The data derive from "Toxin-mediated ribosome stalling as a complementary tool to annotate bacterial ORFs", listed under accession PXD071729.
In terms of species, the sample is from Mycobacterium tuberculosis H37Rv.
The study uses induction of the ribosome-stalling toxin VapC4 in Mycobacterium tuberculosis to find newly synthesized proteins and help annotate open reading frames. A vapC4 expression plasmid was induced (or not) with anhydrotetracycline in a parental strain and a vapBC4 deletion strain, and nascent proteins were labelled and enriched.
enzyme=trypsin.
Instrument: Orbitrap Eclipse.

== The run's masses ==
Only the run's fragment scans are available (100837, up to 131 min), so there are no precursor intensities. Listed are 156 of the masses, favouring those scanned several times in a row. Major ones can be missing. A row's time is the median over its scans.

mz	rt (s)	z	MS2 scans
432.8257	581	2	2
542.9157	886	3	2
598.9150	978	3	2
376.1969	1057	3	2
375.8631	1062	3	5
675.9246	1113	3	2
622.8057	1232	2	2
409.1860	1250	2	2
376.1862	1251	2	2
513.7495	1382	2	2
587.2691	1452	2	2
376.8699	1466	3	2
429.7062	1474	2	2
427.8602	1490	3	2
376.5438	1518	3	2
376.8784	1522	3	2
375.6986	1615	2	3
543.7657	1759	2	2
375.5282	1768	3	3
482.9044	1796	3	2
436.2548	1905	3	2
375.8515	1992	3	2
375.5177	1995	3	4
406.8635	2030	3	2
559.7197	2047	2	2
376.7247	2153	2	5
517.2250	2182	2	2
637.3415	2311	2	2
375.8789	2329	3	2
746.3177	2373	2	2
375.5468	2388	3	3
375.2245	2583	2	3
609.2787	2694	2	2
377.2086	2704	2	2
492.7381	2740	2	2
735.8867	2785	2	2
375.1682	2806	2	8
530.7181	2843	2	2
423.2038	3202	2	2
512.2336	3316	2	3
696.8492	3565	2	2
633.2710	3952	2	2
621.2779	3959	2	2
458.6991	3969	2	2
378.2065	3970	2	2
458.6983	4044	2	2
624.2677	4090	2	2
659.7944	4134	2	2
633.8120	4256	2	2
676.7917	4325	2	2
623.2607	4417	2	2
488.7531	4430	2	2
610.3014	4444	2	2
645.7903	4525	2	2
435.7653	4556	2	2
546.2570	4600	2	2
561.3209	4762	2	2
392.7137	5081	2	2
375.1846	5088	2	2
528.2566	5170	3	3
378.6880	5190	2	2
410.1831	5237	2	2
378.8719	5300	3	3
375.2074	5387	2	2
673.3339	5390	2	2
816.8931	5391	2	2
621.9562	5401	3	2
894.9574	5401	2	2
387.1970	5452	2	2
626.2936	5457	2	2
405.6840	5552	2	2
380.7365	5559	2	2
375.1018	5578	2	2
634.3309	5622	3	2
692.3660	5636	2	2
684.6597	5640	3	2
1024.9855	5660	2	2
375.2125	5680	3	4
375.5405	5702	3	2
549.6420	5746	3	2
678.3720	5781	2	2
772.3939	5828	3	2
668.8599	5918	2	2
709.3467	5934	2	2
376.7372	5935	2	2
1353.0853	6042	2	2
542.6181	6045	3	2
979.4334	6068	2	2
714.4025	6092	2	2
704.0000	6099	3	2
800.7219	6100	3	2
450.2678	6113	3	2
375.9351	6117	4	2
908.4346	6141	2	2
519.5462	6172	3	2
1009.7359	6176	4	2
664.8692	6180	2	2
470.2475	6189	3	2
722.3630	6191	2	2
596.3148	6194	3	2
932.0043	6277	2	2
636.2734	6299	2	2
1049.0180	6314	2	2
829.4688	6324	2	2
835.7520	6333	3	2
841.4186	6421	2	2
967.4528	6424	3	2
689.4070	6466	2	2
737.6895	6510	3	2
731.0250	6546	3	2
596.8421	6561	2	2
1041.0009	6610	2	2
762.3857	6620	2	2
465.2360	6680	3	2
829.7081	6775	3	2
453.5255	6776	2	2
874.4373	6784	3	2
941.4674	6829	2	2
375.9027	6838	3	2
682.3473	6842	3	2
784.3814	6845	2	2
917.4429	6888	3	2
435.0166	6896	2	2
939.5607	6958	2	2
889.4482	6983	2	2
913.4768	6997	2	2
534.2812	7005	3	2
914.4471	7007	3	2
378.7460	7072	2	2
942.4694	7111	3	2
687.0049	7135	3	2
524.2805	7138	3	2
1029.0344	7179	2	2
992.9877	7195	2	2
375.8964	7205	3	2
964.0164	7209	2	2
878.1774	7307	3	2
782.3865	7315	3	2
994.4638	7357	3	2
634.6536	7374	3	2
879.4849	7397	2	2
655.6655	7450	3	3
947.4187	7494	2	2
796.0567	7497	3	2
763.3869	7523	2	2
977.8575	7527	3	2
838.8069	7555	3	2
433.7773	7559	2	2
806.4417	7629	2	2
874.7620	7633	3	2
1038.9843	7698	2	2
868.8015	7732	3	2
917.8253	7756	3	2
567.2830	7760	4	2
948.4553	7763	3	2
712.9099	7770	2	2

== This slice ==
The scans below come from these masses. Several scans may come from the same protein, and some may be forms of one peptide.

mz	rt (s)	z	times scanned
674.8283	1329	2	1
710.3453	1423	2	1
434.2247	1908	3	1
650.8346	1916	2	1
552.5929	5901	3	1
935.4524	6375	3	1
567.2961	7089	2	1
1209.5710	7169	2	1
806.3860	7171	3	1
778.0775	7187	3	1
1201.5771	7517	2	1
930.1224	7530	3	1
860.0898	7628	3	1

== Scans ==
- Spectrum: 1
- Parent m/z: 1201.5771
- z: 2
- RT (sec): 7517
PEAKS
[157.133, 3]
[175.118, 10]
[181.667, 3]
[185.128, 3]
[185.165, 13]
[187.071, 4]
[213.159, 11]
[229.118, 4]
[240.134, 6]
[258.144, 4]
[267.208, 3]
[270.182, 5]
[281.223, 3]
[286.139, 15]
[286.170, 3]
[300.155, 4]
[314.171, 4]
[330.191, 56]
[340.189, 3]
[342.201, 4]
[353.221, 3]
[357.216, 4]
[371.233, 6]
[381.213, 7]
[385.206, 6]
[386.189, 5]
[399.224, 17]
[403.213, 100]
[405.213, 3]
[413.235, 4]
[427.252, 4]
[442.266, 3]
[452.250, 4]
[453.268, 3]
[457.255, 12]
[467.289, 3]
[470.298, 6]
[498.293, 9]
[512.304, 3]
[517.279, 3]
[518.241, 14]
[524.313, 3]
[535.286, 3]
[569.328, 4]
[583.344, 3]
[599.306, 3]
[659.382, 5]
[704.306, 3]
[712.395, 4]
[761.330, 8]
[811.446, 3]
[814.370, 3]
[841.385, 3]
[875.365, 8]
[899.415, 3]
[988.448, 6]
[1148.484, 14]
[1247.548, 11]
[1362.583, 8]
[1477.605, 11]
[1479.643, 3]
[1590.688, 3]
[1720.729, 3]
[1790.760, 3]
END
Proposed peptide: LVEGVLAEIDDVC(cam)LNGADDPMR selected as M+1 99%
Source protein: IscS-like cysteine desulfurase (iscS, P9WQ71)
Ions assigned: {"y(1) +R": 175.12, "y(3) +PM": 403.21, "y(4) +D": 518.24, "y(6) +AD": 704.31, "y(7) +G": 761.33, "y(8) +N": 875.37, "y(9) +L": 988.45, "y(10) +C(cam)": 1148.48, "y(11) +V": 1247.55, "y(12) +D": 1362.58, "y(13) +D": 1477.61, "y(14) +I": 1590.69, "y(16) +AE": 1790.76, "b(2) +LV": 213.16, "b(3) +E": 342.20, "b(4) +G": 399.22, "b(5) +V": 498.29, "b(8) +LAE": 811.45, "y(3)-NH3": 386.19, "b(4)-H2O": 381.21, "a(2)": 185.17, "a(5)": 470.30, "internal LA-CO": 157.13, "internal LA": 185.13, "internal EG": 187.07, "internal VE": 229.12, "internal GVL": 270.18, "internal VEG": 286.14, "internal LAE": 314.17, "internal VEGV": 385.21, "internal LAEI": 427.25}

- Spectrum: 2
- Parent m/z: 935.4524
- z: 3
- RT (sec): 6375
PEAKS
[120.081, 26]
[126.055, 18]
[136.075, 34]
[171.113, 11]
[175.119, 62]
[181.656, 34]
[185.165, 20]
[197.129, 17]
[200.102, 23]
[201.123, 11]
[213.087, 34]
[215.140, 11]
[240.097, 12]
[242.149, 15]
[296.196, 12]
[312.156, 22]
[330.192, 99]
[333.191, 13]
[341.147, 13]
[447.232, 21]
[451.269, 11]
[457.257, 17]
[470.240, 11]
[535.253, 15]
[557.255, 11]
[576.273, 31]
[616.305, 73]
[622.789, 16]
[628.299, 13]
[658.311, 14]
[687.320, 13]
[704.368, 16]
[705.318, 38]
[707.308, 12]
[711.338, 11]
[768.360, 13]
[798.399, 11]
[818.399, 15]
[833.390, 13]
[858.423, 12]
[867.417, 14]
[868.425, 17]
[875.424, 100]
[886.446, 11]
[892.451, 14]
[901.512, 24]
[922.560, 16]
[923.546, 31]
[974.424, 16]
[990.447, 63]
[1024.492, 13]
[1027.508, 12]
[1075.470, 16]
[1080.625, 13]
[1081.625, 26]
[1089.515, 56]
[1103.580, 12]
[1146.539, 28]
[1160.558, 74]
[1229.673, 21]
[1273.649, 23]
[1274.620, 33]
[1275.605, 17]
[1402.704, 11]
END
Proposed peptide: SGTPDVASAVGM(ox)ATAAQIAVDGLEENSAR 99%
Source protein: IscS-like cysteine desulfurase (iscS, P9WQ71)
Ions assigned: {"y(1) +R": 175.12, "y(3) +SA": 333.19, "y(4) +N": 447.23, "y(5) +E": 576.27, "y(6) +E": 705.32, "y(7) +L": 818.40, "y(8) +G": 875.42, "y(9) +D": 990.45, "y(10) +V": 1089.52, "y(11) +A": 1160.56, "y(12) +I": 1273.65, "y(17)^2": 858.42, "b(6)": 557.26, "b(7) +A": 628.30, "b(9)-H2O": 768.36, "b(10)-H2O": 867.42, "internal PDV": 312.16}

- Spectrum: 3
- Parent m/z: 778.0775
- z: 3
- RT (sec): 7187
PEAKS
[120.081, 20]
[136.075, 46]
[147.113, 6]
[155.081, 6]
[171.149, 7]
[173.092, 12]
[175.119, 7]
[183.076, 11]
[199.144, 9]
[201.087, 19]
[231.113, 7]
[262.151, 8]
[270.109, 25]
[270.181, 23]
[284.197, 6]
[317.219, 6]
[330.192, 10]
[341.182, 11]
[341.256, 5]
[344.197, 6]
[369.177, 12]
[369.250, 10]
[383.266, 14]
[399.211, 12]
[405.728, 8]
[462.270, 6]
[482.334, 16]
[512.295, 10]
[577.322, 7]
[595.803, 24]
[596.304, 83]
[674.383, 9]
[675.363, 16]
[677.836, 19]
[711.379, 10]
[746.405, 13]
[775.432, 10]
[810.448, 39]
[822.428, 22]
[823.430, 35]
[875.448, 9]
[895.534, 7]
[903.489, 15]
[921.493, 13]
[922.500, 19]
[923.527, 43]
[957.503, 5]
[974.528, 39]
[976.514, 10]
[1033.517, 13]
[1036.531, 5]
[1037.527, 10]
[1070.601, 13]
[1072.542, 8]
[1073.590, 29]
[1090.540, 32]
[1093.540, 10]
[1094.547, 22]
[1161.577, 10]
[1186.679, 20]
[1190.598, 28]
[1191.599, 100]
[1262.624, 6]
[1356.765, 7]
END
Proposed peptide: LGARPSEVIFTAGGTESDNLAVK 99%
Source protein: IscS-like cysteine desulfurase (iscS, P9WQ71)
Ions assigned: {"y(1) +K": 147.11, "y(3) +AV": 317.22, "y(6)^2 +DNL": 330.19, "y(7) +S": 746.41, "y(8) +E": 875.45, "y(10) +GT": 1033.52, "y(11) +G": 1090.54, "y(12) +A": 1161.58, "y(13) +T": 1262.62, "b(7)": 711.38, "b(8) +V": 810.45, "b(8)^2": 405.73, "b(9) +I": 923.53, "b(9)^2": 462.27, "b(10) +F": 1070.60, "y(20)-NH3^2": 1037.53, "b(11)-H2O^2": 577.32, "a(9)": 895.53, "internal LAV": 284.20, "F immonium": 120.08}
Likely interfering peptide: VVAVLVAQTGLSELR (2+, m/z 777.97): y(1) 175.12, b(2) 199.14, b(3) 270.18, b(4) 369.25, b(5) 482.33, y(6) 674.38, y(7) 775.43, y(8) 903.49, y(9) 974.53, y(10) 1073.59, y(11) 1186.68

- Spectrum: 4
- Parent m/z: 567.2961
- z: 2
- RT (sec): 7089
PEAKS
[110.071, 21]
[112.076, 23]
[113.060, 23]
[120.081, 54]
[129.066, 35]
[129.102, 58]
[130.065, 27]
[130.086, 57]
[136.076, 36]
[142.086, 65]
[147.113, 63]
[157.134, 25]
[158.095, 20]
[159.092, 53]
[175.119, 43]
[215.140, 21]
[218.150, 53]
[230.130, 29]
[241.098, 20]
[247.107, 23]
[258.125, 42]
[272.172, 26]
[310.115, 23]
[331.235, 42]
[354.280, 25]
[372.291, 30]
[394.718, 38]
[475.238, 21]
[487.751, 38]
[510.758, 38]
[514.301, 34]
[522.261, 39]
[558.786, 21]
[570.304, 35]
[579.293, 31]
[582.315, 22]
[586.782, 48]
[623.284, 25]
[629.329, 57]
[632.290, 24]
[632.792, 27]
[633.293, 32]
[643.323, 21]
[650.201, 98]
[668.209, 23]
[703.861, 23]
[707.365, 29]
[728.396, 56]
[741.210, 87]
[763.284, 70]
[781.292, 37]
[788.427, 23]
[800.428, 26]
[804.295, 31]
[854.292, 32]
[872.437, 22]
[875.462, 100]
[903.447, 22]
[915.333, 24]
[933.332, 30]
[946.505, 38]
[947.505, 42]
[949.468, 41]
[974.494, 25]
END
Proposed peptide: LAGNAHFTFR 90%
Source protein: IscS-like cysteine desulfurase (iscS, P9WQ71)
Ions assigned: {"y(1) +R": 175.12, "y(4) +FTF": 570.30, "y(5) +H": 707.37, "y(8) +GNA": 949.47, "y(8)^2": 475.24, "y(9)^2 +A": 510.76, "y(1)-NH3": 158.10, "a(2)": 157.13, "prec-NH3^2": 558.79, "H immonium": 110.07, "F immonium": 120.08}
Likely interfering peptide: WAFVDEIPR (2+, m/z 566.79): b(2) 258.13, y(2) 272.17, y(4) 514.30, y(5) 629.33, y(6) 728.40, y(7) 875.46, y(8) 946.51

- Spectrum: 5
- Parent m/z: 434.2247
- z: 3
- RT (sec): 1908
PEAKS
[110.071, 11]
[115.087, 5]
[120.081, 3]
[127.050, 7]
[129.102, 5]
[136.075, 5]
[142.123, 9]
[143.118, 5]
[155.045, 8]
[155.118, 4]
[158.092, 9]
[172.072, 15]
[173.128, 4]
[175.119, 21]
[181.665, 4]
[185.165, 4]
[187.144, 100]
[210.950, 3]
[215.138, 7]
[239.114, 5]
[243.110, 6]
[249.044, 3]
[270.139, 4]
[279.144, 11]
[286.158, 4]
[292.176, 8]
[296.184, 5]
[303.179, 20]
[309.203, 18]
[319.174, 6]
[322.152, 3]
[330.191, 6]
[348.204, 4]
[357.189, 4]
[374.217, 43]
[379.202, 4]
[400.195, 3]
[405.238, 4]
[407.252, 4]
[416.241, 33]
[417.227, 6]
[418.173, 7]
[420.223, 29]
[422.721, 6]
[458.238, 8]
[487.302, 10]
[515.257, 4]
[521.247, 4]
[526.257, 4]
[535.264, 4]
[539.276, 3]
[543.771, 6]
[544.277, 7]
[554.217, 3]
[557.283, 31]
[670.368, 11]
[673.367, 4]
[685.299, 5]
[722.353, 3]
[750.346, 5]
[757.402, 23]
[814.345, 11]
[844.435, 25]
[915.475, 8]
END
Proposed peptide: TIGNASSLHTSGR 99%
Source protein: IscS-like cysteine desulfurase (iscS, P9WQ71)
Ions assigned: {"y(1) +R": 175.12, "y(3) +SG": 319.17, "y(4) +T": 420.22, "y(5) +H": 557.28, "y(5)^2": 279.14, "y(6) +L": 670.37, "y(7) +S": 757.40, "y(7)^2": 379.20, "y(8) +S": 844.44, "y(8)^2": 422.72, "y(9) +A": 915.48, "y(9)^2": 458.24, "y(10)^2 +N": 515.26, "y(11)^2 +G": 543.77, "b(2) +TI": 215.14, "b(6)": 544.28, "b(11)^2": 535.26, "y(1)-NH3": 158.09, "y(5)-H2O": 539.28, "y(5)-H2O^2": 270.14, "b(6)-H2O": 526.26, "a(2)": 187.14, "internal GN": 172.07, "internal HT": 239.11, "internal GNA": 243.11, "H immonium": 110.07}
Likely interfering peptide: LM(ox)HTEGEIAGAR (3+, m/z 434.22): y(3) 303.18, y(4) 374.22, y(5) 487.30, y(7) 673.37, b(6) 685.30, b(7) 814.35

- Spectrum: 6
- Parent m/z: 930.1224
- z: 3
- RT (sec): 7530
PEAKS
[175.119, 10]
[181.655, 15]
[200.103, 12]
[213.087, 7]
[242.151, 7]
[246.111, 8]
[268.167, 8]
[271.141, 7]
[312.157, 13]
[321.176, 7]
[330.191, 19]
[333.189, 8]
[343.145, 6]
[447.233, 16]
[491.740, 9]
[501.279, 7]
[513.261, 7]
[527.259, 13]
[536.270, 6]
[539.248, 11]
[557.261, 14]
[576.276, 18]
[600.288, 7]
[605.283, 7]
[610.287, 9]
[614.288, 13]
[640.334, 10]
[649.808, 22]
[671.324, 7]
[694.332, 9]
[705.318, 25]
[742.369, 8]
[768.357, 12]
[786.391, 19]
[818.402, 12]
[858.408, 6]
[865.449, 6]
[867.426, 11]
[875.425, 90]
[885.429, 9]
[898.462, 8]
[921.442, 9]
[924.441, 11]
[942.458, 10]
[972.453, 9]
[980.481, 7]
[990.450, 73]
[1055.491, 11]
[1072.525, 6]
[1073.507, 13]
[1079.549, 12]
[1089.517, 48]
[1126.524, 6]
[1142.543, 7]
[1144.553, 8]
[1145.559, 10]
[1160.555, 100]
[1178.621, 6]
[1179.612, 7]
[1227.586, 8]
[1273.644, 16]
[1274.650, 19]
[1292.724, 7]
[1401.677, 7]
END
Compared with scan 2, this peptide measures about 15.99 Da lighter. Shared peaks include that scan's y(5), y(6), y(7), y(8), y(9), y(10), y(11) and y(12).
Proposed peptide: SGTPDVASAVGMATAAQIAVDGLEENSAR 99%
Source protein: IscS-like cysteine desulfurase (iscS, P9WQ71)
Ions assigned: {"y(1) +R": 175.12, "y(3) +SA": 333.19, "y(4) +N": 447.23, "y(5) +E": 576.28, "y(6) +E": 705.32, "y(7) +L": 818.40, "y(8) +G": 875.43, "y(9) +D": 990.45, "y(10) +V": 1089.52, "y(11) +A": 1160.56, "y(12) +I": 1273.64, "b(3) +SGT": 246.11, "b(6) +PDV": 557.26, "b(10)": 885.43, "b(11) +G": 942.46, "b(12) +M": 1073.51, "y(8)-NH3": 858.41, "y(9)-H2O": 972.45, "y(11)-H2O": 1142.54, "y(22)-NH3^2": 1072.53, "b(6)-H2O": 539.25, "b(7)-H2O": 610.29, "b(9)-H2O": 768.36, "b(10)-H2O": 867.43, "b(12)-H2O": 1055.49, "b(13)-H2O": 1126.52, "b(14)-H2O": 1227.59, "prec-NH3^3": 924.44, "internal AQ": 200.10, "internal PD": 213.09, "internal QI": 242.15, "internal AAQ": 271.14, "internal PDV": 312.16, "y(12)+i": 1274.65}

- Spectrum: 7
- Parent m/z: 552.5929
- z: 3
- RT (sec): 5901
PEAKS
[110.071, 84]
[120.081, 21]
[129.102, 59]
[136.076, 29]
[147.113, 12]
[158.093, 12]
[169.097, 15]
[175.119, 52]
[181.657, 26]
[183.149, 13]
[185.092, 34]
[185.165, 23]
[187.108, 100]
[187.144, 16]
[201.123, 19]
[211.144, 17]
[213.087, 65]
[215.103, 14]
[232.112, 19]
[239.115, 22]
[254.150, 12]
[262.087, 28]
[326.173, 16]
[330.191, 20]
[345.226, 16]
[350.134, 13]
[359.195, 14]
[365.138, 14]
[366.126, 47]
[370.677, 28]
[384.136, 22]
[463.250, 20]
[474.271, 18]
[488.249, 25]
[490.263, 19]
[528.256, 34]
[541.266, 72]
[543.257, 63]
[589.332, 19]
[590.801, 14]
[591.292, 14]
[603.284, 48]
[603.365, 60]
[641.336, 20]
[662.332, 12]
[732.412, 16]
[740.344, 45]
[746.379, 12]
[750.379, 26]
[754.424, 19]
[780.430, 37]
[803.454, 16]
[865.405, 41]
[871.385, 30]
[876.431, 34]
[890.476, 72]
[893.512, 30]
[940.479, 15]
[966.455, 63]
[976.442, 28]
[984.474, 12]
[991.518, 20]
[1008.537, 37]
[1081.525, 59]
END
Proposed peptide: DVTC(cam)VPLMHGGGQER 99%
Source protein: IscS-like cysteine desulfurase (iscS, P9WQ71)
Ions assigned: {"y(1) +R": 175.12, "y(6)": 603.28, "y(7) +H": 740.34, "y(7)^2": 370.68, "y(8) +M": 871.39, "y(9) +L": 984.47, "y(10) +P": 1081.53, "y(10)^2": 541.27, "y(11)^2 +V": 590.80, "b(2) +DV": 215.10, "y(1)-NH3": 158.09, "y(5)-H2O": 528.26, "y(9)-H2O": 966.46, "a(2)": 187.11, "H immonium": 110.07}
Likely interfering peptide: HTDFEEGLR (2+, m/z 552.26): b(2) 239.12, y(3) 345.23, y(4) 474.27, y(6) 750.38, y(7) 865.41

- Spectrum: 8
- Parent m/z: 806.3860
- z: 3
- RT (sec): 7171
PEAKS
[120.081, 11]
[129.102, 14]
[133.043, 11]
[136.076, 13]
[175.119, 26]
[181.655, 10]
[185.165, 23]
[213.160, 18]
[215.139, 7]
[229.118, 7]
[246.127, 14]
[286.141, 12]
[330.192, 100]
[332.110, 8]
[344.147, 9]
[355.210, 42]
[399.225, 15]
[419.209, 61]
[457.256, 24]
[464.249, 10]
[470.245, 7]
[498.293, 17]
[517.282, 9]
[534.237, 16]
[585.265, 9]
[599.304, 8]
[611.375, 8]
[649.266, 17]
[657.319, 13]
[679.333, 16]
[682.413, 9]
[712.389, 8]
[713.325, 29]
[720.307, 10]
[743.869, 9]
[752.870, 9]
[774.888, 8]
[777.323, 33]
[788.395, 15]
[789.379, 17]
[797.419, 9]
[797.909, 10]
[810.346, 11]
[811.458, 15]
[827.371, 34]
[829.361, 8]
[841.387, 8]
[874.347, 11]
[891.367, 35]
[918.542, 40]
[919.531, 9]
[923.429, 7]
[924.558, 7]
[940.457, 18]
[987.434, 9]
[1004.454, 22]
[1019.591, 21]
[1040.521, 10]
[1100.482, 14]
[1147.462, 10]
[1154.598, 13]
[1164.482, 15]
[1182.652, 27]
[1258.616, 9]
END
Proposed peptide: LVEGVLAEIDDVC(cam)LNGADDPM(ox)R 99%
Source protein: IscS-like cysteine desulfurase (iscS, P9WQ71)
Ions assigned: {"y(1) +R": 175.12, "y(3) +PM(ox)": 419.21, "y(4) +D": 534.24, "y(5) +D": 649.27, "y(6) +A": 720.31, "y(7) +G": 777.32, "y(8) +N": 891.37, "y(9) +L": 1004.45, "y(10) +C(cam)": 1164.48, "b(2) +LV": 213.16, "b(4) +EG": 399.23, "b(5) +V": 498.29, "b(6) +L": 611.38, "b(7) +A": 682.41, "b(8) +E": 811.46, "b(11) +IDD": 1154.60, "y(3)-CH4SO": 355.21, "y(5)-CH4SO": 585.27, "y(7)-CH4SO": 713.33, "y(8)-CH4SO": 827.37, "y(8)-NH3": 874.35, "y(9)-CH4SO": 940.46, "y(9)-NH3": 987.43, "y(10)-CH4SO": 1100.48, "y(10)-NH3": 1147.46, "a(2)": 185.17, "internal VEG": 286.14, "internal IDD": 344.15, "C(cam) immonium": 133.04}

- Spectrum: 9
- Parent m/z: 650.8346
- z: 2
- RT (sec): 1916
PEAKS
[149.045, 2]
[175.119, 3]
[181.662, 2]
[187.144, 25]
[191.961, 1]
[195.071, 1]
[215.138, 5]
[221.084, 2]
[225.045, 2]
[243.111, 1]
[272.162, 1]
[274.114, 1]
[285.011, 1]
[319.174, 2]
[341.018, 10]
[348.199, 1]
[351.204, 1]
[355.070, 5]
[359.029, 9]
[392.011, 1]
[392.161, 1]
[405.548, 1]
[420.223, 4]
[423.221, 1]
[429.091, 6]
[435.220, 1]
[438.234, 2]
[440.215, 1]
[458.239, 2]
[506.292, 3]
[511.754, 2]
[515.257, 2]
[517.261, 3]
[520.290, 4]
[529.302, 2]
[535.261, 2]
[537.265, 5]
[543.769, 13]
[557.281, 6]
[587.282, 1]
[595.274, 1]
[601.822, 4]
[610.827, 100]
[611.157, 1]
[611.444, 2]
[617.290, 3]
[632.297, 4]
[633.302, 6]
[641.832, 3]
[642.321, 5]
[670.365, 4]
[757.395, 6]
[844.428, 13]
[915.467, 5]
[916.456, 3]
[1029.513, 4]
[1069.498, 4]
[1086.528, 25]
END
Same neutral mass as scan 5, at another charge and at about the same time. Shared peaks include that scan's y(5), y(6), y(7), y(8), y(9), y(9)^2, y(10)^2 and y(11)^2.
Proposed peptide: TIGNASSLHTSGR 99%
Source protein: IscS-like cysteine desulfurase (iscS, P9WQ71)
Ions assigned: {"y(1) +R": 175.12, "y(3) +SG": 319.17, "y(4) +T": 420.22, "y(5) +H": 557.28, "y(6) +L": 670.37, "y(7) +S": 757.40, "y(8) +S": 844.43, "y(9) +A": 915.47, "y(9)^2": 458.24, "y(10) +N": 1029.51, "y(10)^2": 515.26, "y(11) +G": 1086.53, "y(11)^2": 543.77, "b(2) +TI": 215.14, "b(3) +G": 272.16, "b(11)^2": 535.26, "y(11)-NH3": 1069.50, "b(5)-NH3": 440.22, "a(2)": 187.14, "prec-H2O^2": 641.83, "prec-NH3^2": 642.32, "internal GNA": 243.11}

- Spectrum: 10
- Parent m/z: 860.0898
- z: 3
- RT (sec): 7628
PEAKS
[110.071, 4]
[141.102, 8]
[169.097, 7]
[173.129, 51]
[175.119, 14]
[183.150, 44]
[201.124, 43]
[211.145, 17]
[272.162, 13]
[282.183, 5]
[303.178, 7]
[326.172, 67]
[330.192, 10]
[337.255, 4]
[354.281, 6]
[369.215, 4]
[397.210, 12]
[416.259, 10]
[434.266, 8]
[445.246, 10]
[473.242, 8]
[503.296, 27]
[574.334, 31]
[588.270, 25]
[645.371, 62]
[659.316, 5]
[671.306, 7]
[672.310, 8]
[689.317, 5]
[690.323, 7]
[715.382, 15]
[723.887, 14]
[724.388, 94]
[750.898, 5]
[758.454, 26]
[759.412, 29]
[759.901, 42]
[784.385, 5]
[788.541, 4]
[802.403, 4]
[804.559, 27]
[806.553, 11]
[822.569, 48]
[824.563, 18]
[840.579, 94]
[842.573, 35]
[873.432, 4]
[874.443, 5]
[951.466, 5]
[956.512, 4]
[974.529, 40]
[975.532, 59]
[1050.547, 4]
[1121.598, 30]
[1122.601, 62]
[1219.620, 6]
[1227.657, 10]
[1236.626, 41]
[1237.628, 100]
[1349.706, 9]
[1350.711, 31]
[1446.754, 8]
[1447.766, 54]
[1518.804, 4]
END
Proposed peptide: (ac)-AYLDHAATTPMHPAAIEAMAAVQR 45%; or MVTVADDLESARWVTRAAEWDR selected as M+1 5%; or none of these 50%
Source protein: IscS-like cysteine desulfurase (iscS, P9WQ71), if the peptide is right
Ions assigned (first sequence): {"y(1) +R": 175.12, "y(2) +Q": 303.18, "y(12)": 1227.66, "H immonium": 110.07}

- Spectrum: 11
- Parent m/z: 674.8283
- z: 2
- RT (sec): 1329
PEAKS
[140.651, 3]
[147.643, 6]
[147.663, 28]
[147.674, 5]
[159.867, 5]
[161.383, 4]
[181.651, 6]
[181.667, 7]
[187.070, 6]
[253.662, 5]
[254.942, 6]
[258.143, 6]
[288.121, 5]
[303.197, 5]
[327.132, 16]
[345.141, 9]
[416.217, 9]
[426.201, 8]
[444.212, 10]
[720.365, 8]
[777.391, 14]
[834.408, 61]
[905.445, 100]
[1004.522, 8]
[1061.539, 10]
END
Proposed peptide: ADTGVAGGQQSTTR 99%
Source protein: Conserved hypothetical Mce associated alanine and valine rich protein (Rv3493c, I6X7G4)
Ions assigned: {"y(6)": 720.37, "y(7) +G": 777.39, "y(8) +G": 834.41, "y(9) +A": 905.45, "y(10) +V": 1004.52, "y(11) +G": 1061.54, "b(2) +AD": 187.07, "b(3) +T": 288.12, "b(4) +G": 345.14, "b(5) +V": 444.21, "b(4)-H2O": 327.13, "b(5)-H2O": 426.20, "a(5)": 416.22}

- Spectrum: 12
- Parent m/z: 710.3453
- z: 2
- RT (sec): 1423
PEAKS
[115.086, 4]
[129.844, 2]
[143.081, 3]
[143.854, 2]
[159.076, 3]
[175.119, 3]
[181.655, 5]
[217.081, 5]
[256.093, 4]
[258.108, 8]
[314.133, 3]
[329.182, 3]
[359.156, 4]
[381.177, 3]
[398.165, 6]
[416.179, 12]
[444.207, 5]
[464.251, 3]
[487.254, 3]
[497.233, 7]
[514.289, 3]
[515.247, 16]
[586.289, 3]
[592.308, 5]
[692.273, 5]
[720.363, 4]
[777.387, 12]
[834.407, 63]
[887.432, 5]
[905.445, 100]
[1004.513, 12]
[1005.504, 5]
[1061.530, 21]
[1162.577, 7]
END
Relative to scan 11, this peptide measures about 71.03 Da heavier. Shared peaks include scan 11's y(6), y(7), y(8), y(9), y(10) and y(11). Shifted by that mass: scan 11's b(2) to 258.11 (b(3) here), b(3) to 359.16 (b(4) here), b(4) to 416.18 (b(5) here), b(5) to 515.25 (b(6) here).
Proposed peptide: AADTGVAGGQQSTTR 99%
Source protein: Conserved hypothetical Mce associated alanine and valine rich protein (Rv3493c, I6X7G4)
Ions assigned: {"y(1) +R": 175.12, "y(4) +STT": 464.25, "y(5) +Q": 592.31, "y(6) +Q": 720.36, "y(7) +G": 777.39, "y(8) +G": 834.41, "y(9) +A": 905.45, "y(10) +V": 1004.51, "y(11) +G": 1061.53, "y(12) +T": 1162.58, "b(2) +AA": 143.08, "b(3) +D": 258.11, "b(4) +T": 359.16, "b(5) +G": 416.18, "b(6) +V": 515.25, "b(7) +A": 586.29, "y(9)-H2O": 887.43, "b(5)-H2O": 398.17, "b(6)-H2O": 497.23, "a(2)": 115.09, "a(6)": 487.25, "internal TG": 159.08, "internal DT": 217.08, "internal TGVA": 329.18}

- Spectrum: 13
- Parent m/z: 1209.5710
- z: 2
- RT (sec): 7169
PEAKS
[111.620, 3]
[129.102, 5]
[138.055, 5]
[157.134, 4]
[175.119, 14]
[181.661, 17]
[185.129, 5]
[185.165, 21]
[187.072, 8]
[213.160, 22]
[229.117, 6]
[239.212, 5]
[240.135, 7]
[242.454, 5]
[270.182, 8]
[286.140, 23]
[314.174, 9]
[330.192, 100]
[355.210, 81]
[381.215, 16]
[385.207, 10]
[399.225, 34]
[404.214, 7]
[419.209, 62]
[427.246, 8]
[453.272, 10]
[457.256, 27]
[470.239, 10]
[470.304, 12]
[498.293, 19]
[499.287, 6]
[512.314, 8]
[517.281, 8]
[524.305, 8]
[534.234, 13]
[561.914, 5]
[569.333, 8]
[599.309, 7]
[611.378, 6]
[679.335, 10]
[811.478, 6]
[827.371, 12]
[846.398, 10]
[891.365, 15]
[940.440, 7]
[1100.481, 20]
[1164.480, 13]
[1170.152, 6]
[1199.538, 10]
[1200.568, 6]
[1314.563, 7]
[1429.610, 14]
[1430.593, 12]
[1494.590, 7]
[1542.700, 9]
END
Proposed peptide: LVEGVLAEIDDVC(cam)LNGADDPM(ox)R selected as M+1 90%
Source protein: IscS-like cysteine desulfurase (iscS, P9WQ71)
Ions assigned: {"y(1) +R": 175.12, "y(3) +PM(ox)": 419.21, "y(4) +D": 534.23, "y(8)": 891.37, "y(10) +C(cam)L": 1164.48, "b(2) +LV": 213.16, "b(4) +EG": 399.23, "b(5) +V": 498.29, "b(6) +L": 611.38, "y(3)-CH4SO": 355.21, "y(4)-CH4SO": 470.24, "y(8)-CH4SO": 827.37, "y(10)-CH4SO": 1100.48, "y(13)-CH4SO": 1429.61, "b(4)-H2O": 381.22, "a(2)": 185.17, "prec-NH3^2": 1200.57, "internal GVL": 270.18, "internal VEG": 286.14, "internal LAE": 314.17, "internal VEGV": 385.21}

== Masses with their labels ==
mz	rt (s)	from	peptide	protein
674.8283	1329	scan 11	ADTGVAGGQQSTTR	Conserved hypothetical Mce associated alanine and valine rich protein (I6X7G4)
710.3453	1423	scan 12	AADTGVAGGQQSTTR	Conserved hypothetical Mce associated alanine and valine rich protein (I6X7G4)
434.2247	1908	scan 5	TIGNASSLHTSGR	iscS
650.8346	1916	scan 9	TIGNASSLHTSGR	iscS
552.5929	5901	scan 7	DVTC(cam)VPLMHGGGQER	iscS
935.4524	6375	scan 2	SGTPDVASAVGM(ox)ATAAQIAVDGLEENSAR	iscS
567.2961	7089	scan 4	LAGNAHFTFR	iscS
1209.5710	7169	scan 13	LVEGVLAEIDDVC(cam)LNGADDPM(ox)R selected as M+1	iscS
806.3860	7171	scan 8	LVEGVLAEIDDVC(cam)LNGADDPM(ox)R	iscS
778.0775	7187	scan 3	LGARPSEVIFTAGGTESDNLAVK	iscS
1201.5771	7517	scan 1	LVEGVLAEIDDVC(cam)LNGADDPMR selected as M+1	iscS
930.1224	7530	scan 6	SGTPDVASAVGMATAAQIAVDGLEENSAR	iscS
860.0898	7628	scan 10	(ac)-AYLDHAATTPMHPAAIEAMAAVQR (only a guess)	iscS, if the peptide is right

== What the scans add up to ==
- Scans 1, 2, 3, 4, 5, 6, 7, 8, 9 and 13: 6 peptides of IscS-like cysteine desulfurase (iscS, P9WQ71). These scans cover residues 26-38, 55-77, 220-234, 238-266 and 274-305 of its 393 residues. Scan 10 may belong here too.
- Scans 11 and 12: 2 peptides of Conserved hypothetical Mce associated alanine and valine rich protein (Rv3493c, I6X7G4). These scans cover residues 2-16 of its 242 residues.